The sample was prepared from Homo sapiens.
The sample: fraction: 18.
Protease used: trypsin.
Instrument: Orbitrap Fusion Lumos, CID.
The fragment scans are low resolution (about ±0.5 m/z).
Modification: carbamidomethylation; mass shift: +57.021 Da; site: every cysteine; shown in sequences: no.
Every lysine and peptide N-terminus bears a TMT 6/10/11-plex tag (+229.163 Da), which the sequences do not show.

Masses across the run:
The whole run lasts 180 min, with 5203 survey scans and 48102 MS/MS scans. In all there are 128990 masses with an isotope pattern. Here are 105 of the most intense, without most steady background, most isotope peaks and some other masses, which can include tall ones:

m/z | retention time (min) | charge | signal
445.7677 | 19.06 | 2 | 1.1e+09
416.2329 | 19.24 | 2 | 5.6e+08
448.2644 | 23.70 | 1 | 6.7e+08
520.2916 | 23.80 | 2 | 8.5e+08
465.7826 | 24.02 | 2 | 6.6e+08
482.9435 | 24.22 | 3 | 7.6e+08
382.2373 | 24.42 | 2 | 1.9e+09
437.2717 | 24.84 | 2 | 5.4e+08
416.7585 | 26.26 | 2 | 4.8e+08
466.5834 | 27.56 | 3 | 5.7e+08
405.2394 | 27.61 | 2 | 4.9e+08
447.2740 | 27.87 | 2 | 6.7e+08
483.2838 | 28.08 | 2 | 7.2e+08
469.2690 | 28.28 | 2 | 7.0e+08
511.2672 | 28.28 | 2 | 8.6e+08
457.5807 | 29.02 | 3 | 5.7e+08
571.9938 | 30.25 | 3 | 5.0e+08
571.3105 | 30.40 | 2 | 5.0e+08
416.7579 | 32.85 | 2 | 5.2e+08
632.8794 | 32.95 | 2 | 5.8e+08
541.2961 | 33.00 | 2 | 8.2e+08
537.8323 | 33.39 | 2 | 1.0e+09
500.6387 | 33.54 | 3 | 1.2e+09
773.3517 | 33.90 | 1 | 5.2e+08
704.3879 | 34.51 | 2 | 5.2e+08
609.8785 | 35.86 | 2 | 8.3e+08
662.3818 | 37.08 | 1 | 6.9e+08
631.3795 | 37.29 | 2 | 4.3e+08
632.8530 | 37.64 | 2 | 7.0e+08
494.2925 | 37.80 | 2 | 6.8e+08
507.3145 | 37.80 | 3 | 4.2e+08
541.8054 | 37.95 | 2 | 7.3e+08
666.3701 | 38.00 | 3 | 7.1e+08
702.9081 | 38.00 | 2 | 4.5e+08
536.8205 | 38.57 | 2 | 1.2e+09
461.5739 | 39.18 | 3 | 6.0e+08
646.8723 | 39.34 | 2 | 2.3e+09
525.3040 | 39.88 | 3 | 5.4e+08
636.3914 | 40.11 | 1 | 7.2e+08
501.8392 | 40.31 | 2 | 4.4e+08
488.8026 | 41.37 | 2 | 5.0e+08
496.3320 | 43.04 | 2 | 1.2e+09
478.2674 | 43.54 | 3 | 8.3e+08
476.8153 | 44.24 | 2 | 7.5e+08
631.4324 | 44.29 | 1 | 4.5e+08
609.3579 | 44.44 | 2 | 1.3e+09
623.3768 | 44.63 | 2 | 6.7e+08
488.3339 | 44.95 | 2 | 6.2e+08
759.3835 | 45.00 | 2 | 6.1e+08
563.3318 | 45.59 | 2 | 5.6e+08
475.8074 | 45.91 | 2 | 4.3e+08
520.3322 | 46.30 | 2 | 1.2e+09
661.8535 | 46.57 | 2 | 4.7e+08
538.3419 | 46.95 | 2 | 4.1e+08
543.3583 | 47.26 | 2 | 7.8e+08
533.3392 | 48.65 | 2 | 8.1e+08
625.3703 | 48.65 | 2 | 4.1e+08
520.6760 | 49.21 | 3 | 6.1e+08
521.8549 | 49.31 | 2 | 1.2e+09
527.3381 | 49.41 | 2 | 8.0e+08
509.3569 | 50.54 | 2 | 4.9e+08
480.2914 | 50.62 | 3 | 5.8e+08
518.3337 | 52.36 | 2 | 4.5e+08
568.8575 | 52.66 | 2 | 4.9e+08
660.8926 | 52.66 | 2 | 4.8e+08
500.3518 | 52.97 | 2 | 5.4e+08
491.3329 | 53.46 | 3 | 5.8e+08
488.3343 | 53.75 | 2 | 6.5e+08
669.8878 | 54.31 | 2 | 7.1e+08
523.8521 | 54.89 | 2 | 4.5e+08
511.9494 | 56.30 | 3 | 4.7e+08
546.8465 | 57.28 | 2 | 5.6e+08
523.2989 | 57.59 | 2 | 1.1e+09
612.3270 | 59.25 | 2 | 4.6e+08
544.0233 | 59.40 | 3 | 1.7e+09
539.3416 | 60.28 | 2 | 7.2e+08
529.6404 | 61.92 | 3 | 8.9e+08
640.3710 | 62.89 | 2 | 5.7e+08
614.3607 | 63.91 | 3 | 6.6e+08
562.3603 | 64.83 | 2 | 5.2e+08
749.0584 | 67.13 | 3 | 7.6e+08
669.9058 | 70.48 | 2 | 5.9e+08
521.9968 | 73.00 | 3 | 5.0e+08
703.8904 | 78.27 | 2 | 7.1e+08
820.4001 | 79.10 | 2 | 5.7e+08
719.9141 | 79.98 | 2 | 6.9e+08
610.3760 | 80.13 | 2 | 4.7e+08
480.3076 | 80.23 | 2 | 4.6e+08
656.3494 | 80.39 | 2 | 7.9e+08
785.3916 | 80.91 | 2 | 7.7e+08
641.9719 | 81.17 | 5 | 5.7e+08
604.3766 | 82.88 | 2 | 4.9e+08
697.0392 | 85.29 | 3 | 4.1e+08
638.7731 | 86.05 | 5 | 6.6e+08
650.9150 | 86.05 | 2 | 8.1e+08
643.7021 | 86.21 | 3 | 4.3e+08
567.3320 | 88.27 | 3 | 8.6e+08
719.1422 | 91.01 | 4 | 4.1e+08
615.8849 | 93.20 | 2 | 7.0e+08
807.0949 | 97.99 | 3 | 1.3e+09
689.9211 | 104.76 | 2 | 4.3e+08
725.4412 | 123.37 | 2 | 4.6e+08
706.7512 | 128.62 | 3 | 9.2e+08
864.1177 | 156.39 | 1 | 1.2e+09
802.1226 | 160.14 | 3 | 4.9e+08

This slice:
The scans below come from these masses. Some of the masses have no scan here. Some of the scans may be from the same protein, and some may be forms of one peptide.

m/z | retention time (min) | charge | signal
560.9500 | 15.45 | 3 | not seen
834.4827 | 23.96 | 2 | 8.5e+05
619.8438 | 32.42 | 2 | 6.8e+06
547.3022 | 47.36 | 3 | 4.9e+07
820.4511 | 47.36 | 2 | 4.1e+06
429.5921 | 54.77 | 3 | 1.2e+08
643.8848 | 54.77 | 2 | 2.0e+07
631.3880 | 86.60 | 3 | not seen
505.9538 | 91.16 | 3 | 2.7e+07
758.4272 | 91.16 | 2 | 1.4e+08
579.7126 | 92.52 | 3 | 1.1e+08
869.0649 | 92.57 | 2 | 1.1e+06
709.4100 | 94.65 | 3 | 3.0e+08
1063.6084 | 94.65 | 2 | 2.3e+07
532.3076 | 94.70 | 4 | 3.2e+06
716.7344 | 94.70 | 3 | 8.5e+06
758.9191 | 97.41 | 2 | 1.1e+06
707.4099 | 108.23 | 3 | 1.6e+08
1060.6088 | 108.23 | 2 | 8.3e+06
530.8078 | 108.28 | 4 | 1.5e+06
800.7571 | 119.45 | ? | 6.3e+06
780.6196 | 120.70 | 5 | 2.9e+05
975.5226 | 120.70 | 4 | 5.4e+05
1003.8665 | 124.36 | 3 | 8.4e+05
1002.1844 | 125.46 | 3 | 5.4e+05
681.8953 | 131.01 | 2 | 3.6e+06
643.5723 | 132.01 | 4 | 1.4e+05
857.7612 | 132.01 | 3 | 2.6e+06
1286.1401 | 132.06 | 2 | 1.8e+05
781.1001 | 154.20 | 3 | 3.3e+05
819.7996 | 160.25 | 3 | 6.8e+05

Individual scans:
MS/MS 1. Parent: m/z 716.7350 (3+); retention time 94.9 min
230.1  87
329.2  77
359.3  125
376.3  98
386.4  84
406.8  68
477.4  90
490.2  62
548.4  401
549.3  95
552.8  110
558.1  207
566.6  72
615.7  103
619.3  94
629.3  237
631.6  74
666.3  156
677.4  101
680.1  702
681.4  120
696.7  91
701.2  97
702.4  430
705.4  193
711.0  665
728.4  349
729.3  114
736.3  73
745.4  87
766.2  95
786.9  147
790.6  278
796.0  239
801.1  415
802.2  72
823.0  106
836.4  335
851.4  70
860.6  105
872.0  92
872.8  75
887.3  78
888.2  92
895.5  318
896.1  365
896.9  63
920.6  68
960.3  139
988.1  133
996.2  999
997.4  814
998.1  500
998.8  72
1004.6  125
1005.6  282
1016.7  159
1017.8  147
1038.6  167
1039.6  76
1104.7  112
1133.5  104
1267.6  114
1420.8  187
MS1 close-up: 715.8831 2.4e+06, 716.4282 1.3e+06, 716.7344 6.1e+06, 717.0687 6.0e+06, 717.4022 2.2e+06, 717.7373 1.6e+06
Matches:
  EAQAVPATLPELEATK with a sodium ion in place of a proton (+21.982 Da) (unlocalised) (90%)
From: Plectin (PLEC, Q15149)
Peaks accounted for: 680.1: b11²⁺ | 801.1: b13²⁺ | 548.4: y3 | 728.4: b5 | 836.4: b14²⁺ | 895.5: y15²⁺ | 790.6: y5 | 796.0: y13²⁺ | 629.3: b4 | 558.1: b3 | 1420.8: y11 | 1038.6: y7 | 786.9: y13-H2O²⁺ | 359.3: b1 or y1-NH3 | 729.3: b5 13C | 677.4: y4 | 376.3: y1 | 549.3: y3 13C | 477.4: y2 | 1039.6: y7 13C | 736.3: b12²⁺ | 490.2: b8-H2O²⁺

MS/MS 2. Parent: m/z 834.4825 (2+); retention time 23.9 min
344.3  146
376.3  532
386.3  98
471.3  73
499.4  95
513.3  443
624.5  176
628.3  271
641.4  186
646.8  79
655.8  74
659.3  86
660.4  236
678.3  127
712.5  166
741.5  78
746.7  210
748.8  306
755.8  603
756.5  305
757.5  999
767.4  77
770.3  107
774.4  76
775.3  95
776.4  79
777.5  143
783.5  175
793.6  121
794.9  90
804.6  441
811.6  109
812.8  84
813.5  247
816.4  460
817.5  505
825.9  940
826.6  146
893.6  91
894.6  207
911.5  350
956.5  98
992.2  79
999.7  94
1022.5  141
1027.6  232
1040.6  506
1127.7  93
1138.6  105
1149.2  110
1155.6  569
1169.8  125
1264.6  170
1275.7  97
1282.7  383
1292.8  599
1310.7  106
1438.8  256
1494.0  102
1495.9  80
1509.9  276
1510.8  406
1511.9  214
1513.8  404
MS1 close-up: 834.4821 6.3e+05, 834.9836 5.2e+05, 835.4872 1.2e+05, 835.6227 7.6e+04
Matches:
  RLEEQAAQHK (99%)
From: Plectin (PLEC, Q15149)
Peaks accounted for: 757.5: b4 | 825.9: parent-H2O²⁺ | 1292.8: b9 | 1155.6: b8 | 376.3: y1 | 1040.6: y7 | 513.3: y2 | 1282.7: y9 | 911.5: y6 | 628.3: b3 | 1027.6: b7 | 641.4: y3 | 783.5: y5 | 1264.6: y9-H2O or a9 | 712.5: y4 | 1169.8: y8 | 1138.6: b8-NH3 | 386.3: b1 | 956.5: b6 | 1275.7: b9-NH3 | 499.4: b2 | 1127.7: a8 | 893.6: y6-H2O | 646.8: b9²⁺ | 471.3: a2

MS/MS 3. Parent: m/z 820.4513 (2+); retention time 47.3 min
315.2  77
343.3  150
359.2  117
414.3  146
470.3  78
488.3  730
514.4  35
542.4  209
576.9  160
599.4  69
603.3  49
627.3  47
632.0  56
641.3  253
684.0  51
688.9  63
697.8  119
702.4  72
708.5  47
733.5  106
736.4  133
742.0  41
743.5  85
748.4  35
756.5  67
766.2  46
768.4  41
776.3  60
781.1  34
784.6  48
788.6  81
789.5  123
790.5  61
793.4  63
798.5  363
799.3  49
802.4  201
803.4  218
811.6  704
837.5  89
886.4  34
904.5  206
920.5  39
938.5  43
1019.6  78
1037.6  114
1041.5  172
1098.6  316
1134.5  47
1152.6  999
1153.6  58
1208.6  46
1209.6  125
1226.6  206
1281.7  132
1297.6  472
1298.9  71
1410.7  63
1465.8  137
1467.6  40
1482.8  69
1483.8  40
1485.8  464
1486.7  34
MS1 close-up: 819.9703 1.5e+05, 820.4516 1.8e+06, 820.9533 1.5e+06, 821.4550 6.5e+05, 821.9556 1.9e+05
Matches:
  LAQGHTTVDELAR (99%)
From: Plectin (PLEC, Q15149)
Peaks accounted for: 1152.6: b9 | 488.3: y4 | 811.6: parent-H2O²⁺ | 1297.6: y12 | 1098.6: y10 | 803.4: y7 | 542.4: b3 | 904.5: y8 | 1226.6: y11 | 1041.5: y9 | 576.9: b9²⁺ | 343.3: b1 | 414.3: b2 | 1465.8: b12 | 736.4: b5 | 1281.7: b10 | 1209.6: y11-NH3 | 359.2: y3 | 1037.6: b8 | 733.5: b12²⁺ | 837.5: b6 | 1019.6: b8-H2O | 470.3: y4-H2O | 315.2: a1 | 702.4: y6 | 599.4: b4 | 1153.6: b9 13C | 603.3: y5 | 708.5: a5 | 1134.5: b9-H2O | 1208.6: y11-H2O | 938.5: b7 | 920.5: b7-H2O | 514.4: a3 | 886.4: y8-H2O

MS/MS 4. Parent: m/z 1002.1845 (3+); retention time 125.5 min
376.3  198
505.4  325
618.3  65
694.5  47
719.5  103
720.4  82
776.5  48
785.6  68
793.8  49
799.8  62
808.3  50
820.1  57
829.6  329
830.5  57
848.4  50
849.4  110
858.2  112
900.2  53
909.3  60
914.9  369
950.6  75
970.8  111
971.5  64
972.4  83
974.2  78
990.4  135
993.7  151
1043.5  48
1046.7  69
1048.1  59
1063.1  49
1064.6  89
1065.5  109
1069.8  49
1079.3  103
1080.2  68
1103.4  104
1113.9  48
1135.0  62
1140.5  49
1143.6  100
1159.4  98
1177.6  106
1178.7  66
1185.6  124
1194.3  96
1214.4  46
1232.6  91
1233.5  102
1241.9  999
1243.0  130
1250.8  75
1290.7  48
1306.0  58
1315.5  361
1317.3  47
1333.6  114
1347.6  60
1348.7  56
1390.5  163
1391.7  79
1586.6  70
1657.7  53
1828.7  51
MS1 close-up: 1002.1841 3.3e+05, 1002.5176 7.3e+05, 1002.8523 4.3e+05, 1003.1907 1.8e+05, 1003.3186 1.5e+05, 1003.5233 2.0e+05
Matches:
  ASWSDPTEETGPVAGILDTETLEK (99%)
From: Plectin (PLEC, Q15149)
Peaks accounted for: 1241.9: b22-H2O²⁺ | 914.9: b16²⁺ | 1315.5: b23²⁺ or b10-H2O | 829.6: b14²⁺ | 505.4: y2 | 376.3: y1 | 1390.5: b11 | 1185.6: b21-H2O²⁺ or b21-NH3²⁺ | 1333.6: b10 | 858.2: b15²⁺ | 970.8: b17²⁺ | 1177.6: y8 | 1103.4: b8 | 1079.3: b19²⁺ | 719.5: y4 | 1143.6: b20²⁺ | 1194.3: b21²⁺ | 1232.6: b9 | 1064.6: y7 | 1391.7: b11 13C | 1250.8: b22²⁺ | 1178.7: y8 13C | 618.3: y3 | 1347.6: y10 | 1348.7: y10 13C | 1657.7: b14 | 848.4: y5 | 793.8: b13²⁺ | 1290.7: y9 | 776.5: b5

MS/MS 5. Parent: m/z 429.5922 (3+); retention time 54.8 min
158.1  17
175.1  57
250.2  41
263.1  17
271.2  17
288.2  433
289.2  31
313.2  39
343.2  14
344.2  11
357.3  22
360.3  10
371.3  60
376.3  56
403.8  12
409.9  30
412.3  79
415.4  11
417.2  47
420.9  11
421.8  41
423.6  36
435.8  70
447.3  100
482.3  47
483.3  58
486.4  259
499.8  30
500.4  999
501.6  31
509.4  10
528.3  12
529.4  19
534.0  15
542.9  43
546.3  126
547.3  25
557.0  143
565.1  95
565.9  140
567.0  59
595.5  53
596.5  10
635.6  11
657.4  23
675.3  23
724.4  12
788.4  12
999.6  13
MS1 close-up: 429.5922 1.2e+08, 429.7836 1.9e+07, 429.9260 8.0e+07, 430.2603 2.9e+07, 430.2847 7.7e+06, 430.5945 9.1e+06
Matches:
  LRIEEEIR (99%)
From: Plectin (PLEC, Q15149)
Peaks accounted for: 500.4: b6²⁺ | 288.2: y2 | 557.0: b7²⁺ | 546.3: y4 | 435.8: b5²⁺ | 371.3: b4²⁺ | 175.1: y1 | 595.5: b3-NH3 | 417.2: y3 | 482.3: b2-NH3 | 250.2: b2²⁺ | 547.3: y4 13C | 657.4: y5-H2O | 675.3: y5 | 999.6: b6 | 788.4: y6 | 596.5: b3-NH3 13C

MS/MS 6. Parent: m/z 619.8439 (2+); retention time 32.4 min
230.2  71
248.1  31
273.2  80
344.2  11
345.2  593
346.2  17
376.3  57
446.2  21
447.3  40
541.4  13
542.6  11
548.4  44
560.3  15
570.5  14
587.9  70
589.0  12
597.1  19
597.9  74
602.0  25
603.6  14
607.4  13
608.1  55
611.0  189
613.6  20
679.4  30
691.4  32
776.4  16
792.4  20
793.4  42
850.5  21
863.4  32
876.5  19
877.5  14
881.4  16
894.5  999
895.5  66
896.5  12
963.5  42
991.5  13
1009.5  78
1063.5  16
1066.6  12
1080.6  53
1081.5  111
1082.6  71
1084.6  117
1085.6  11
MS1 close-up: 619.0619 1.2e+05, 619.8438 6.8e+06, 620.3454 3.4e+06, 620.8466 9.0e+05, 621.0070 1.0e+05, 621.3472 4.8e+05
Matches:
  N(deam)TNMTAK (98%)
From: Plectin (PLEC, Q15149)
Peaks accounted for: 894.5: y6 | 345.2: b1 | 611.0: parent-H2O²⁺ | 895.5: y6 13C | 376.3: y1 | 548.4: y3 | 793.4: y5 | 447.3: y2 | 863.4: b6 | 691.4: b4 | 679.4: y4 | 446.2: b2 | 792.4: b5

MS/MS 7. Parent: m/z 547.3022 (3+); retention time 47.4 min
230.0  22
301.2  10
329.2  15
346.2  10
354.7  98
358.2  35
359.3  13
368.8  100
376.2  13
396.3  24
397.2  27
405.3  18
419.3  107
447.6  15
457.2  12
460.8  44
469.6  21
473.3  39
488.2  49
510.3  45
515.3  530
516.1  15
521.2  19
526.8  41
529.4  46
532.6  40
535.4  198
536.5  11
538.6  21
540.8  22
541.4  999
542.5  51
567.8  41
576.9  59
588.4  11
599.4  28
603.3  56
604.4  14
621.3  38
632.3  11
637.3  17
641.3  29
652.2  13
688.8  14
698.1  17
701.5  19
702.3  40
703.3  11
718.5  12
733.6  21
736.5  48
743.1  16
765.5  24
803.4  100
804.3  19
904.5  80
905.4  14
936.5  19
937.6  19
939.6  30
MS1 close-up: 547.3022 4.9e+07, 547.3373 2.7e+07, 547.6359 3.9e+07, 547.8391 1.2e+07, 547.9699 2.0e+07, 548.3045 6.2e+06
The same neutral mass as scan 3, in a different charge state and at about the same time. Shared peaks include that scan's b5, b9²⁺, b12²⁺, y4, y5, y6, y7 and y8.
Matches:
  LAQGHTTVDELAR (99%)
From: Plectin (PLEC, Q15149)
Peaks accounted for: 541.4: parent-H2O³⁺ | 419.3: b6²⁺ | 368.8: b5²⁺ | 803.4: y7 | 904.5: y8 | 576.9: b9²⁺ | 603.3: y5 | 488.2: y4 | 736.5: b5 | 702.3: y6 | 599.4: b4 | 396.3: b2-H2O | 733.6: b12²⁺ | 804.3: y7 13C | 604.4: y5 13C | 905.4: y8 13C | 703.3: y6 13C

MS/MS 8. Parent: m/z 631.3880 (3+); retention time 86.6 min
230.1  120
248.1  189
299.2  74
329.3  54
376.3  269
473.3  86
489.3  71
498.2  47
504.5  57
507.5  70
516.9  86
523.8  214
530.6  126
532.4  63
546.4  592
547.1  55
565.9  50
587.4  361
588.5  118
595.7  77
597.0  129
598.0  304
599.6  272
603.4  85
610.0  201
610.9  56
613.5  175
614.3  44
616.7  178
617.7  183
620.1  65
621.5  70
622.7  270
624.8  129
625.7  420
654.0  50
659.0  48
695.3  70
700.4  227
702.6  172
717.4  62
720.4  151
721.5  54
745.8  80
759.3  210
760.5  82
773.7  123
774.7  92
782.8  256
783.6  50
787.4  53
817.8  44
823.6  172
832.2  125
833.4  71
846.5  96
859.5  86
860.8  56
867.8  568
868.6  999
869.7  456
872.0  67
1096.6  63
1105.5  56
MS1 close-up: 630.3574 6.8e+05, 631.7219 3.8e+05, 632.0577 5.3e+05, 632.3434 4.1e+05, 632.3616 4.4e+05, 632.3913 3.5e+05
Matches:
  VQMEELSKLK (99%)
From: Plectin (PLEC, Q15149)
Peaks accounted for: 625.7: parent-H2O³⁺ | 376.3: y1 | 782.8: y9²⁺ | 700.4: b4-NH3 | 523.8: b7²⁺ or y5²⁺ | 759.3: b9²⁺ | 702.6: b8²⁺ | 773.7: y9-H2O²⁺ | 846.5: b5 or y3 | 489.3: y2 | 717.4: b4 | 329.3: b1

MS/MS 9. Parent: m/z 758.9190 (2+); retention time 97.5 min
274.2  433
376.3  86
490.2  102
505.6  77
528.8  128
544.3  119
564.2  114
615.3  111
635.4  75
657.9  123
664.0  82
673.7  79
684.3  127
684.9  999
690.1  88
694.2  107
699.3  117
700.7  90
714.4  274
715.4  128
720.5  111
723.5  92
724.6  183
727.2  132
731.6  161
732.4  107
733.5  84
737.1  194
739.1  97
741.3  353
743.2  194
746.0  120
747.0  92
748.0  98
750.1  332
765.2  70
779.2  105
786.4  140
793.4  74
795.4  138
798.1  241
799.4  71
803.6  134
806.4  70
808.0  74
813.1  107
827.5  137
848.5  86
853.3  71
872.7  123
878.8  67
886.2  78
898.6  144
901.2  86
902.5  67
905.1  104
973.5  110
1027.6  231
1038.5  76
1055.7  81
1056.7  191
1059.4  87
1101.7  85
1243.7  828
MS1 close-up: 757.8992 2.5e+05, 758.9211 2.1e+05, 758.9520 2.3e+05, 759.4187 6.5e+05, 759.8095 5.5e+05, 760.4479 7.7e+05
Matches:
  WQAVLAQ(deam)TDVR (99%)
From: Plectin (PLEC, Q15149)
Peaks accounted for: 1243.7: b9 | 274.2: y2 | 750.1: parent-H2O²⁺ | 714.4: b4 | 1027.6: b7 | 898.6: b6 | 786.4: y7-NH3 | 827.5: b5 | 803.6: y7 | 715.4: b4 13C | 544.3: b2 | 615.3: b3 | 973.5: y9 | 490.2: y4 | 1101.7: y10 | 902.5: y8

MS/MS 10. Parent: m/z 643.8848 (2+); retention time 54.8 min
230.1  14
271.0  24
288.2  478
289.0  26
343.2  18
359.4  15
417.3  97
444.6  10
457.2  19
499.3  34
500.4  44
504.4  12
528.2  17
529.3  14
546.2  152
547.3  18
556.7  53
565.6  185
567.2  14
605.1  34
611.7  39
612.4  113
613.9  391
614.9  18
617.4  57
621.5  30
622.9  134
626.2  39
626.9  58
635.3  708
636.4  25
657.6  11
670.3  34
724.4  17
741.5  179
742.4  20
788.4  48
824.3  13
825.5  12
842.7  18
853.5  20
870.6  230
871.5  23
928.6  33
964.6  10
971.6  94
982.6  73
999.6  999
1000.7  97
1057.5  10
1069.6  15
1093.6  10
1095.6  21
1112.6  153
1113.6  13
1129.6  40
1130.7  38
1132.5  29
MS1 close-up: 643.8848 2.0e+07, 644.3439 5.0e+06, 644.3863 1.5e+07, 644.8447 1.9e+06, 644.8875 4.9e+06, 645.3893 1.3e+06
The same neutral mass as scan 5, at another charge and at about the same time. Shared peaks include that scan's b6, b6²⁺, y2, y3, y4 and y6.
Matches:
  LRIEEEIR (99%)
From: Plectin (PLEC, Q15149)
Peaks accounted for: 999.6: b6 | 635.3: parent-H2O²⁺ | 288.2: y2 | 870.6: b5 | 741.5: b4 | 1112.6: b7 | 546.2: y4 | 612.4: b3 | 417.3: y3 | 1000.7: b6 13C | 971.6: a6 | 982.6: b6-NH3 | 788.4: y6 | 500.4: b6²⁺ | 499.3: b2 | 871.5: b5 13C | 1095.6: b7-NH3 | 853.5: b5-NH3 | 742.4: b4 13C | 547.3: y4 13C | 1113.6: b7 13C

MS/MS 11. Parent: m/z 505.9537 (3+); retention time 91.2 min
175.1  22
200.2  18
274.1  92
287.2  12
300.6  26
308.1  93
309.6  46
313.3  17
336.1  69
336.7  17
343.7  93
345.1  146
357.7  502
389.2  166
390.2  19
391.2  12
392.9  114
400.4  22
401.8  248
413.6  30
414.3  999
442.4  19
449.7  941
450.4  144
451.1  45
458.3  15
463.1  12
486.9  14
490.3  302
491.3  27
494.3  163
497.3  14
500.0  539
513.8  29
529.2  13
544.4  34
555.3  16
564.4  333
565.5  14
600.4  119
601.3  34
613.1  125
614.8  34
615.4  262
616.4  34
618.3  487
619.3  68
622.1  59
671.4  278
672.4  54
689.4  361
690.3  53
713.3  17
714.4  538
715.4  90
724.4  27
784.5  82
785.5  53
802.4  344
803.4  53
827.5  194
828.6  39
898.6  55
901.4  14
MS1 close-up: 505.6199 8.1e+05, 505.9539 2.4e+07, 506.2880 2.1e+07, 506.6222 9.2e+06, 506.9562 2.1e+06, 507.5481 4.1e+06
Compared with scan 9, the neutral mass is about 0.98 Da lighter. Recurring here: scan 9's b2, b3, b4, b5, b6, y2 and y4.
Matches:
  WQAVLAQTDVR (99%)
From: Plectin (PLEC, Q15149)
Peaks accounted for: 414.3: b5²⁺ | 449.7: b6²⁺ | 500.0: parent-H2O³⁺ | 714.4: b4 | 357.7: b4²⁺ | 618.3: y5 | 689.4: y6 | 802.4: y7 | 564.4: b8²⁺ | 490.3: y4 | 671.4: b10²⁺ or y6-H2O | 615.4: b3 | 401.8: y7²⁺ | 827.5: b5 | 389.2: y3 | 345.1: y6²⁺ | 613.1: b9-H2O²⁺ | 392.9: y7-H2O²⁺ | 308.1: b3²⁺ | 274.1: y2 | 715.4: b4 13C | 784.5: y7-H2O | 619.3: y5 13C | 622.1: b9²⁺ | 898.6: b6 | 803.4: y7 13C | 785.5: y7-H2O 13C | 690.3: y6 13C | 309.6: y5²⁺ | 828.6: b5 13C | 544.4: b2 | 616.4: b3 13C | 513.8: b7²⁺ | 491.3: y4 13C | 300.6: y5-H2O²⁺ | 175.1: y1 | 390.2: y3 13C

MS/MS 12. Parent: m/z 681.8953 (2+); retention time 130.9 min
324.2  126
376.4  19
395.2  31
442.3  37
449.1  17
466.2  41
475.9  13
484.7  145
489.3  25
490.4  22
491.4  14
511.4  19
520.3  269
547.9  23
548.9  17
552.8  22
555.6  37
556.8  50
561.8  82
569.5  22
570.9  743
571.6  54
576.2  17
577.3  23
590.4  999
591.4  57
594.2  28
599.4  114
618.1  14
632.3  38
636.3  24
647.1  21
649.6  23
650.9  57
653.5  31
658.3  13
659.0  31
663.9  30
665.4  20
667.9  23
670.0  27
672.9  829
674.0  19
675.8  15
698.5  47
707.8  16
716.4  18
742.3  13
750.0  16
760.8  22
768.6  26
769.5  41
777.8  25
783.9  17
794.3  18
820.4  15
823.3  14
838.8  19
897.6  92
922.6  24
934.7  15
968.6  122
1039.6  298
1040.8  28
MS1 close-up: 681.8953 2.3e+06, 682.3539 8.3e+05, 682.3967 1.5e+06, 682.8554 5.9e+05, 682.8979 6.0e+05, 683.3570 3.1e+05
Matches:
  LLLEAQAATGF (98%)
From: Plectin (PLEC, Q15149) (or a close relative)
Peaks accounted for: 672.9: parent-H2O²⁺ | 1039.6: b8 | 324.2: y3 | 968.6: b7 | 897.6: b6 | 698.5: b4 | 466.2: y5 | 769.5: b5 | 395.2: y4 | 594.2: y6 | 1040.8: b8 13C | 577.3: y6-NH3 | 569.5: b3

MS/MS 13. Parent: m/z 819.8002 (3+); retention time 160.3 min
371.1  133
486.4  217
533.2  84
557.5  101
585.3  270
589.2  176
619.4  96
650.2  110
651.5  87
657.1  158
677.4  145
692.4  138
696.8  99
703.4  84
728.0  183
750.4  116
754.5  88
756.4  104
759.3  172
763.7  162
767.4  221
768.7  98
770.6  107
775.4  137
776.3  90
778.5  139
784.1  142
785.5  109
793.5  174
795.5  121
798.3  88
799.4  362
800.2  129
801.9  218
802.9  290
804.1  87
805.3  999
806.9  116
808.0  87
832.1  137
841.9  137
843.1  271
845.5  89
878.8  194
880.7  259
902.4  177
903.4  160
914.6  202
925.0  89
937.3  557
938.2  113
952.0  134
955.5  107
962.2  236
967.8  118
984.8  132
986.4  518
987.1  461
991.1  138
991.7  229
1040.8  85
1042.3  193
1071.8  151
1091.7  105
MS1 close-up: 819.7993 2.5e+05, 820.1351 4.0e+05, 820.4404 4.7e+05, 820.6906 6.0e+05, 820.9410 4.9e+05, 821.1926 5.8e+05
Matches:
  ATTAALLLEAQAATGFLVDPVR (90%)
From: Plectin (PLEC, Q15149)
Peaks accounted for: 937.3: b17²⁺ | 986.4: b18²⁺ | 585.3: y5 | 880.7: b16²⁺ | 486.4: y4 | 728.0: b13²⁺ | 902.4: y8 | 657.1: b11²⁺ | 778.5: b14²⁺ | 692.4: b12²⁺ | 371.1: y3 | 806.9: b15²⁺ | 845.5: y7

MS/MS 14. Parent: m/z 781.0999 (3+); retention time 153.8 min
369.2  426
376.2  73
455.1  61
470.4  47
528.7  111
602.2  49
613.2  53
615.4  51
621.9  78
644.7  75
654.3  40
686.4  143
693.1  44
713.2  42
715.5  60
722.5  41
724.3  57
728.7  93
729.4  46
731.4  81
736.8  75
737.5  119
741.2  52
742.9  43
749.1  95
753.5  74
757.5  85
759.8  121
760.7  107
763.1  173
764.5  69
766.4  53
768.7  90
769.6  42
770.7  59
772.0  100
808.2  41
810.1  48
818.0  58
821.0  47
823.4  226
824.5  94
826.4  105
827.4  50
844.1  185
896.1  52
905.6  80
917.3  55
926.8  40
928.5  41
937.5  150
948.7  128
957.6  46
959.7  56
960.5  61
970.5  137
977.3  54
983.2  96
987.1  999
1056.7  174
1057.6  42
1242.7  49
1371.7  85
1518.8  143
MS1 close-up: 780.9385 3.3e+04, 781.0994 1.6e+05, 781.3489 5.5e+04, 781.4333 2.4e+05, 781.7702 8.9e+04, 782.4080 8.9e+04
Matches:
  TSLILSLVGEEFPEEVPPR (99%)
From: Mitochondrial Rho GTPase 2 (RHOT2, Q8IXI1)
Peaks accounted for: 987.1: b16²⁺ | 369.2: y3 | 823.4: y7 | 1056.7: b8 | 937.5: b15²⁺ | 1518.8: b12 | 686.4: b11²⁺ | 970.5: y8 | 759.8: b12²⁺ | 824.5: y7 13C | 757.5: b5 | 1371.7: b11 | 621.9: b10²⁺ | 1242.7: b10 | 957.6: b7 | 1057.6: b8 13C | 928.5: b15-H2O²⁺

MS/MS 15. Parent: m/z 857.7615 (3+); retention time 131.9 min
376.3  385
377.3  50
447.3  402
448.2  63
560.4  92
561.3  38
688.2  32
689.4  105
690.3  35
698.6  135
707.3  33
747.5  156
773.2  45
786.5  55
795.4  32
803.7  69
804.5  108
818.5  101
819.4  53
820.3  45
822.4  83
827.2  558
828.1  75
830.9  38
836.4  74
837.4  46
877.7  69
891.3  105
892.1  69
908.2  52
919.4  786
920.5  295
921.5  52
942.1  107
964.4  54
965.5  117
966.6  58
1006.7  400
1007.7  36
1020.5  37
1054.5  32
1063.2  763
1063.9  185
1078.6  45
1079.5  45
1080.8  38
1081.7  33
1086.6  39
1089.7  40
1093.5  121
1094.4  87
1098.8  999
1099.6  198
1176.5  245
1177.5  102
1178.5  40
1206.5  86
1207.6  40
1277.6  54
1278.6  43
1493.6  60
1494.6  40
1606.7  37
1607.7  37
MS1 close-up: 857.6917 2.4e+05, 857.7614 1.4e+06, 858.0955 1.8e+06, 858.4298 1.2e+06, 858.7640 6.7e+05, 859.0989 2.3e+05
Matches:
  GTSDDDVPCPGYLFEEIAK (99%)
From: AP-4 complex accessory subunit Tepsin (TEPSIN, Q96N21)
Peaks accounted for: 1098.8: b18²⁺ | 919.4: b7 | 1063.2: b17²⁺ | 827.2: y12²⁺ | 447.3: y2 | 1006.7: b16²⁺ | 376.3: y1 | 920.5: b7 13C | 1176.5: b9 | 747.5: b12²⁺ | 698.6: y10²⁺ | 965.5: y6 | 942.1: b15²⁺ | 891.3: a7 | 689.4: y4 | 1177.5: b9 13C | 818.5: y5 | 560.4: y3 | 448.2: y2 13C | 1493.6: b12 | 966.6: y6 13C | 819.4: y5 13C | 377.3: y1 13C | 1078.6: y7 | 1494.6: b12 13C | 561.3: y3 13C | 1606.7: b13 | 1607.7: b13 13C | 690.3: y4 13C

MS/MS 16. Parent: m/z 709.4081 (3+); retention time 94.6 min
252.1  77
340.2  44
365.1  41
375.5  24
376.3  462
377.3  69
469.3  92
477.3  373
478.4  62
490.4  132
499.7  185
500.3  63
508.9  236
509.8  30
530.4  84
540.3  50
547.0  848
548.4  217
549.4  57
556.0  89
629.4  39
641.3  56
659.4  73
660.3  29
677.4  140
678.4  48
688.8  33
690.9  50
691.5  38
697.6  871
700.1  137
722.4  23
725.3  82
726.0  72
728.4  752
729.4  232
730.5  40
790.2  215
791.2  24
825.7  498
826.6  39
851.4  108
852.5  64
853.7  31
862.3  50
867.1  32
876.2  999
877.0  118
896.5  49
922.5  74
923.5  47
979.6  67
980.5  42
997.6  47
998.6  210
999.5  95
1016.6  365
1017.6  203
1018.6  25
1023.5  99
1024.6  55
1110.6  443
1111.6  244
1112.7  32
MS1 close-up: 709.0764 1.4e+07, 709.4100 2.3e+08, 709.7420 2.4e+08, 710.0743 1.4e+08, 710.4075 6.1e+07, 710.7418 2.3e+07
Against scan 1, the neutral mass is about 21.98 Da lighter. Shared peaks include that scan's b4, b5, y1, y2, y3 and y4. Shifted by that mass, divided by the ion's charge: that scan's b12²⁺ to 725.3, b13²⁺ to 790.2, b14²⁺ to 825.7, y7 to 1016.6.
Matches:
  EAQAVPATLPELEATK (99%)
From: Plectin (PLEC, Q15149)
Peaks accounted for: 876.2: b15²⁺ | 547.0: b9-H2O²⁺ | 728.4: b5 | 825.7: b14²⁺ | 376.3: y1 | 1110.6: b9 | 477.3: y2 | 1016.6: y7 | 1111.6: b9 13C | 508.9: y7²⁺ | 729.4: b5 13C | 548.4: y3 | 790.2: b13²⁺ | 998.6: y7-H2O | 1017.6: y7 13C | 499.7: b8²⁺ | 677.4: y4 | 700.1: y11²⁺ | 490.4: b8-H2O²⁺ | 556.0: b9²⁺ | 530.4: a3 or y3-H2O | 725.3: b12²⁺ | 659.4: y4-H2O | 377.3: y1 13C | 478.4: y2 13C | 549.4: y3 13C | 540.3: b3-H2O | 896.5: b7 | 678.4: y4 13C | 997.6: b8 | 629.4: b4 | 660.3: y4-H2O 13C

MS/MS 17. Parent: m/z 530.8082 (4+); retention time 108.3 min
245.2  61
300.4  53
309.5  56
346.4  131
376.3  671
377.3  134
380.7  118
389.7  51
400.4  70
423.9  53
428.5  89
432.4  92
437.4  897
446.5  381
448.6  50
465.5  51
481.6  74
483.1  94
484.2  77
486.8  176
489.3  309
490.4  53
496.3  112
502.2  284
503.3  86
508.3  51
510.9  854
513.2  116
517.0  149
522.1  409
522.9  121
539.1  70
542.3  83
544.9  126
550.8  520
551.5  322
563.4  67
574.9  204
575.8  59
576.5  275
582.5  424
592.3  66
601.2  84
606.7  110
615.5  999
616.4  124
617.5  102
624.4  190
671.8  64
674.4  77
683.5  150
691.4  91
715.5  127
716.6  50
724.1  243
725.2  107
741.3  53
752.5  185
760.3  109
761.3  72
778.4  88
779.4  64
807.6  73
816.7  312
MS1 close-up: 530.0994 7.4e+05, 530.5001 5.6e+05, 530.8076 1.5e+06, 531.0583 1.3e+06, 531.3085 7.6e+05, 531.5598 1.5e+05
Matches:
  GIYQSLEGAVQAGQLK (99%)
From: Plectin (PLEC, Q15149)
Peaks accounted for: 615.5: y10²⁺ | 437.4: y6²⁺ | 376.3: y1 | 550.8: y9²⁺ | 522.1: y8²⁺ | 816.7: b14²⁺ | 489.3: y2 | 724.1: b12²⁺ | 574.9: b9²⁺ | 624.4: b10²⁺ | 752.5: b13²⁺ | 486.8: y7²⁺ | 377.3: y1 13C | 715.5: y12²⁺ | 760.3: b5-H2O | 691.4: b4 | 778.4: b5 | 400.4: b2 | 563.4: b3 | 671.8: y11²⁺ | 245.2: y2²⁺ | 490.4: y2 13C

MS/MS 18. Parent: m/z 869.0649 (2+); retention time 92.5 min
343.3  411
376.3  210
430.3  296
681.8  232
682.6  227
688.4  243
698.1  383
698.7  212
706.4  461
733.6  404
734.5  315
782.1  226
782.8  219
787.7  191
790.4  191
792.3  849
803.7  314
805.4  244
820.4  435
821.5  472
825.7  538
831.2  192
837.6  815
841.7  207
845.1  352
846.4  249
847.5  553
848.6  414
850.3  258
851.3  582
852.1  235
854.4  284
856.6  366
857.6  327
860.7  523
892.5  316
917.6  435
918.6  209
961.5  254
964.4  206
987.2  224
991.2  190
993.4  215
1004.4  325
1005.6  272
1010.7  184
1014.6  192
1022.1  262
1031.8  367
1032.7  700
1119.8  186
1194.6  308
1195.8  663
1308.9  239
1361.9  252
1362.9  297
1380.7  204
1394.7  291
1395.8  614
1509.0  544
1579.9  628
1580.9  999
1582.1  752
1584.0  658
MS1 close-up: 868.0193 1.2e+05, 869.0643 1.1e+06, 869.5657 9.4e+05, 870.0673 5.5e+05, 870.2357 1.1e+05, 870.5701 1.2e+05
Matches:
  LSIYNALKK (99%)
From: Plectin (PLEC, Q15149)
Peaks accounted for: 706.4: b4 | 820.4: b5 | 917.6: y4 | 343.3: b1 | 733.6: y2 | 698.1: y8²⁺ | 1031.8: y5 | 1004.4: b7 | 1194.6: y6 | 430.3: b2 | 1394.7: y8 | 1361.9: b8 | 846.4: y3 | 688.4: b4-H2O | 376.3: y1 | 918.6: y4 13C | 1014.6: y5-NH3

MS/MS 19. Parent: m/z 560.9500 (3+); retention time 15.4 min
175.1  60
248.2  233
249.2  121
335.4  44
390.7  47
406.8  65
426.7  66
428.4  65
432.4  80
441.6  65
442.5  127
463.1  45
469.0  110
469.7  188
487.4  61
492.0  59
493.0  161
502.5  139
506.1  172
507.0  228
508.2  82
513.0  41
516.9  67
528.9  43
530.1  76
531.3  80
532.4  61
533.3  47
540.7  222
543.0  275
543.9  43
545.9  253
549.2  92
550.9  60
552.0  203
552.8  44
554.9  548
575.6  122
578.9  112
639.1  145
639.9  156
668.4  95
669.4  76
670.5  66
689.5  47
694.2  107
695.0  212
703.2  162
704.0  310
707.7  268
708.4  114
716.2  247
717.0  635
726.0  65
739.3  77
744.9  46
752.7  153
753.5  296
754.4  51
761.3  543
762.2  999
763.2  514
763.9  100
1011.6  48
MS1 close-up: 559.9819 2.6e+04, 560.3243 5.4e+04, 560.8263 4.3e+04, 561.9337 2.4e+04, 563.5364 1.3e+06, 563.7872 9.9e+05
Matches:
  LDPGGQSFPFCAR (55%)
From: Centromere protein O (CENPO, Q9BU64), if the peptide is right
Peaks accounted for: 507.0: y8²⁺ | 175.1: y1 | 744.9: b12-H2O²⁺

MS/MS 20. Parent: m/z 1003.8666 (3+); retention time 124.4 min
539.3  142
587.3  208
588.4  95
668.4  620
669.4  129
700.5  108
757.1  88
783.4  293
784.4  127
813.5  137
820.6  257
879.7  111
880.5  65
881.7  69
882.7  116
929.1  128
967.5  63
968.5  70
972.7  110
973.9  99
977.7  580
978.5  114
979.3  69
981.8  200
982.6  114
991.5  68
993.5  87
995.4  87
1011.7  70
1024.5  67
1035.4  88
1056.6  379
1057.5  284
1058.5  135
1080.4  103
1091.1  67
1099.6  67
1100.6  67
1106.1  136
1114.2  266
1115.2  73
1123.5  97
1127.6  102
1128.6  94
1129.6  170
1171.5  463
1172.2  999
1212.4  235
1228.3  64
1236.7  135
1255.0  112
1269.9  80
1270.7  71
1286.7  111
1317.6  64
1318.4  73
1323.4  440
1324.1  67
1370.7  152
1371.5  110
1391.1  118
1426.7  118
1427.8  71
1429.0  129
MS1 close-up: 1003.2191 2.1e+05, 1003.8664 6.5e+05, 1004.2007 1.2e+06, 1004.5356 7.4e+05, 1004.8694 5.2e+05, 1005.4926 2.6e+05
Matches:
  LEDLLQDAQDEKEQLN(deam)EYK (99%)
From: Plectin (PLEC, Q15149)
Peaks accounted for: 668.4: y3 | 977.7: y12²⁺ | 1171.5: b16²⁺ | 1056.6: b7 | 783.4: y4 | 1114.2: b15²⁺ | 820.6: y9²⁺ | 1212.4: y16²⁺ | 587.3: b3 | 1370.7: b10 | 539.3: y2 | 813.5: b5 | 669.4: y3 13C | 929.1: b12²⁺ | 784.4: y4 13C | 1371.5: b10 13C | 700.5: b4 | 1127.6: b8 | 588.4: b3 13C | 993.5: b13²⁺ | 1269.9: y17²⁺ | 968.5: y12-H2O²⁺ | 1024.5: y6 | 1317.6: b18²⁺

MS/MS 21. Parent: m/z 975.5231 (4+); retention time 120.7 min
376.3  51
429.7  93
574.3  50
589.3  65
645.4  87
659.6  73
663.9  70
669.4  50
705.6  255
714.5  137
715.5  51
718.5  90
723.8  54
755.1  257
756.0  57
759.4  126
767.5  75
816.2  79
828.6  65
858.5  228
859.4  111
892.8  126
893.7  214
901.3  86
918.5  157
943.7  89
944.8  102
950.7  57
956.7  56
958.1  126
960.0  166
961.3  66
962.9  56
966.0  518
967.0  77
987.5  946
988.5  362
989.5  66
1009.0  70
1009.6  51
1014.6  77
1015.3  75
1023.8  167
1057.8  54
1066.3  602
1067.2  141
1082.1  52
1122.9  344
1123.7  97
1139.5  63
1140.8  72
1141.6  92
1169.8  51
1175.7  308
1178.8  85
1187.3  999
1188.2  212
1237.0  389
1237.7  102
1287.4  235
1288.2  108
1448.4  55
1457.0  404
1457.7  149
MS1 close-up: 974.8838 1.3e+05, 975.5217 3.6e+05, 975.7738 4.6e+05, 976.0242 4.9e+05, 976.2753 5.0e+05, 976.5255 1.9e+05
Matches:
  ACIANVEPNQTVEINEQEALEEKLENVK (99%)
From: Centromere protein O (CENPO, Q9BU64)
Peaks accounted for: 1187.3: y16²⁺ | 987.5: b7 | 1066.3: y14²⁺ | 1457.0: y21²⁺ | 1237.0: y17²⁺ | 988.5: b7 13C | 1122.9: y15²⁺ | 1287.4: y18²⁺ | 858.5: b6 | 714.5: b11²⁺ | 759.4: b5 | 859.4: b6 13C | 944.8: y12²⁺ | 429.7: b6²⁺ | 718.5: y4 | 645.4: b4 | 901.3: y19³⁺ | 816.2: y10²⁺ | 1014.6: y22³⁺ | 659.6: y7²⁺ | 589.3: y3 | 723.8: y8²⁺ | 376.3: y1 | 574.3: b3

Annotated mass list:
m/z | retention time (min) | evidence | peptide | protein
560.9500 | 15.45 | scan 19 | LDPGGQSFPFCAR (uncertain) | CENPO, if the peptide is right
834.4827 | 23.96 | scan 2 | RLEEQAAQHK | PLEC
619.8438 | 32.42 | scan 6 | N(deam)TNMTAK | PLEC
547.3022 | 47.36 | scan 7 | LAQGHTTVDELAR | PLEC
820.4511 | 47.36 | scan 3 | LAQGHTTVDELAR | PLEC
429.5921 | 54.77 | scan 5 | LRIEEEIR | PLEC
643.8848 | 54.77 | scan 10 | LRIEEEIR | PLEC
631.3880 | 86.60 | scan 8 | VQMEELSKLK | PLEC
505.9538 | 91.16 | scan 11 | WQAVLAQTDVR | PLEC
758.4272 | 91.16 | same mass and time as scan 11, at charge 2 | WQAVLAQTDVR | PLEC
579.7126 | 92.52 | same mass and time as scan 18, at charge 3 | LSIYNALKK | PLEC
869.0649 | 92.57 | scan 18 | LSIYNALKK | PLEC
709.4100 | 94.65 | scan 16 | EAQAVPATLPELEATK | PLEC
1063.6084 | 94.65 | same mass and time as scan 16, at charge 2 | EAQAVPATLPELEATK | PLEC
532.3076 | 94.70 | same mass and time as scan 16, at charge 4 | EAQAVPATLPELEATK | PLEC
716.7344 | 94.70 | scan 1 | EAQAVPATLPELEATK plus a sodium ion in place of a proton (+21.982 Da), site not determined | PLEC
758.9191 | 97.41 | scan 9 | WQAVLAQ(deam)TDVR | PLEC
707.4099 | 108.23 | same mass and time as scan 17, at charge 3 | GIYQSLEGAVQAGQLK | PLEC
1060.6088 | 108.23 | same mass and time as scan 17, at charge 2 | GIYQSLEGAVQAGQLK | PLEC
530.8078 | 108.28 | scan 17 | GIYQSLEGAVQAGQLK | PLEC
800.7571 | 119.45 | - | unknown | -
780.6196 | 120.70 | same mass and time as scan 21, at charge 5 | ACIANVEPNQTVEINEQEALEEKLENVK | CENPO
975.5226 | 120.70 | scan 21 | ACIANVEPNQTVEINEQEALEEKLENVK | CENPO
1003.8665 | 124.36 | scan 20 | LEDLLQDAQDEKEQLN(deam)EYK | PLEC
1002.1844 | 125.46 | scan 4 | ASWSDPTEETGPVAGILDTETLEK | PLEC
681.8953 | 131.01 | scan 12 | LLLEAQAATGF | PLEC (or a close relative)
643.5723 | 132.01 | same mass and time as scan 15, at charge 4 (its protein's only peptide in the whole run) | GTSDDDVPCPGYLFEEIAK | TEPSIN (rests on one peptide)
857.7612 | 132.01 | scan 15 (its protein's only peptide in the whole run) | GTSDDDVPCPGYLFEEIAK | TEPSIN (rests on one peptide)
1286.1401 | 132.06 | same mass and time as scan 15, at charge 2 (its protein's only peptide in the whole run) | GTSDDDVPCPGYLFEEIAK | TEPSIN (rests on one peptide)
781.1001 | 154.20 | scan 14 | TSLILSLVGEEFPEEVPPR | RHOT2
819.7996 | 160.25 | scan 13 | ATTAALLLEAQAATGFLVDPVR | PLEC

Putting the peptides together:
- Scans 1, 2, 3, 4, 5, 6, 7, 8, 9, 10, 11, 12, 13, 16, 17, 18 and 20: 13 peptides of Plectin (PLEC, Q15149). These scans cover residues 478-493, 785-791, 897-915, 1251-1266, 1325-1335, 1585-1592, 2016-2025, 2372-2381, 2809-2821, 3175-3183, 3519-3540 and 4405-4428 of its 4684 residues. 1 of the peptides could also come from a close relative.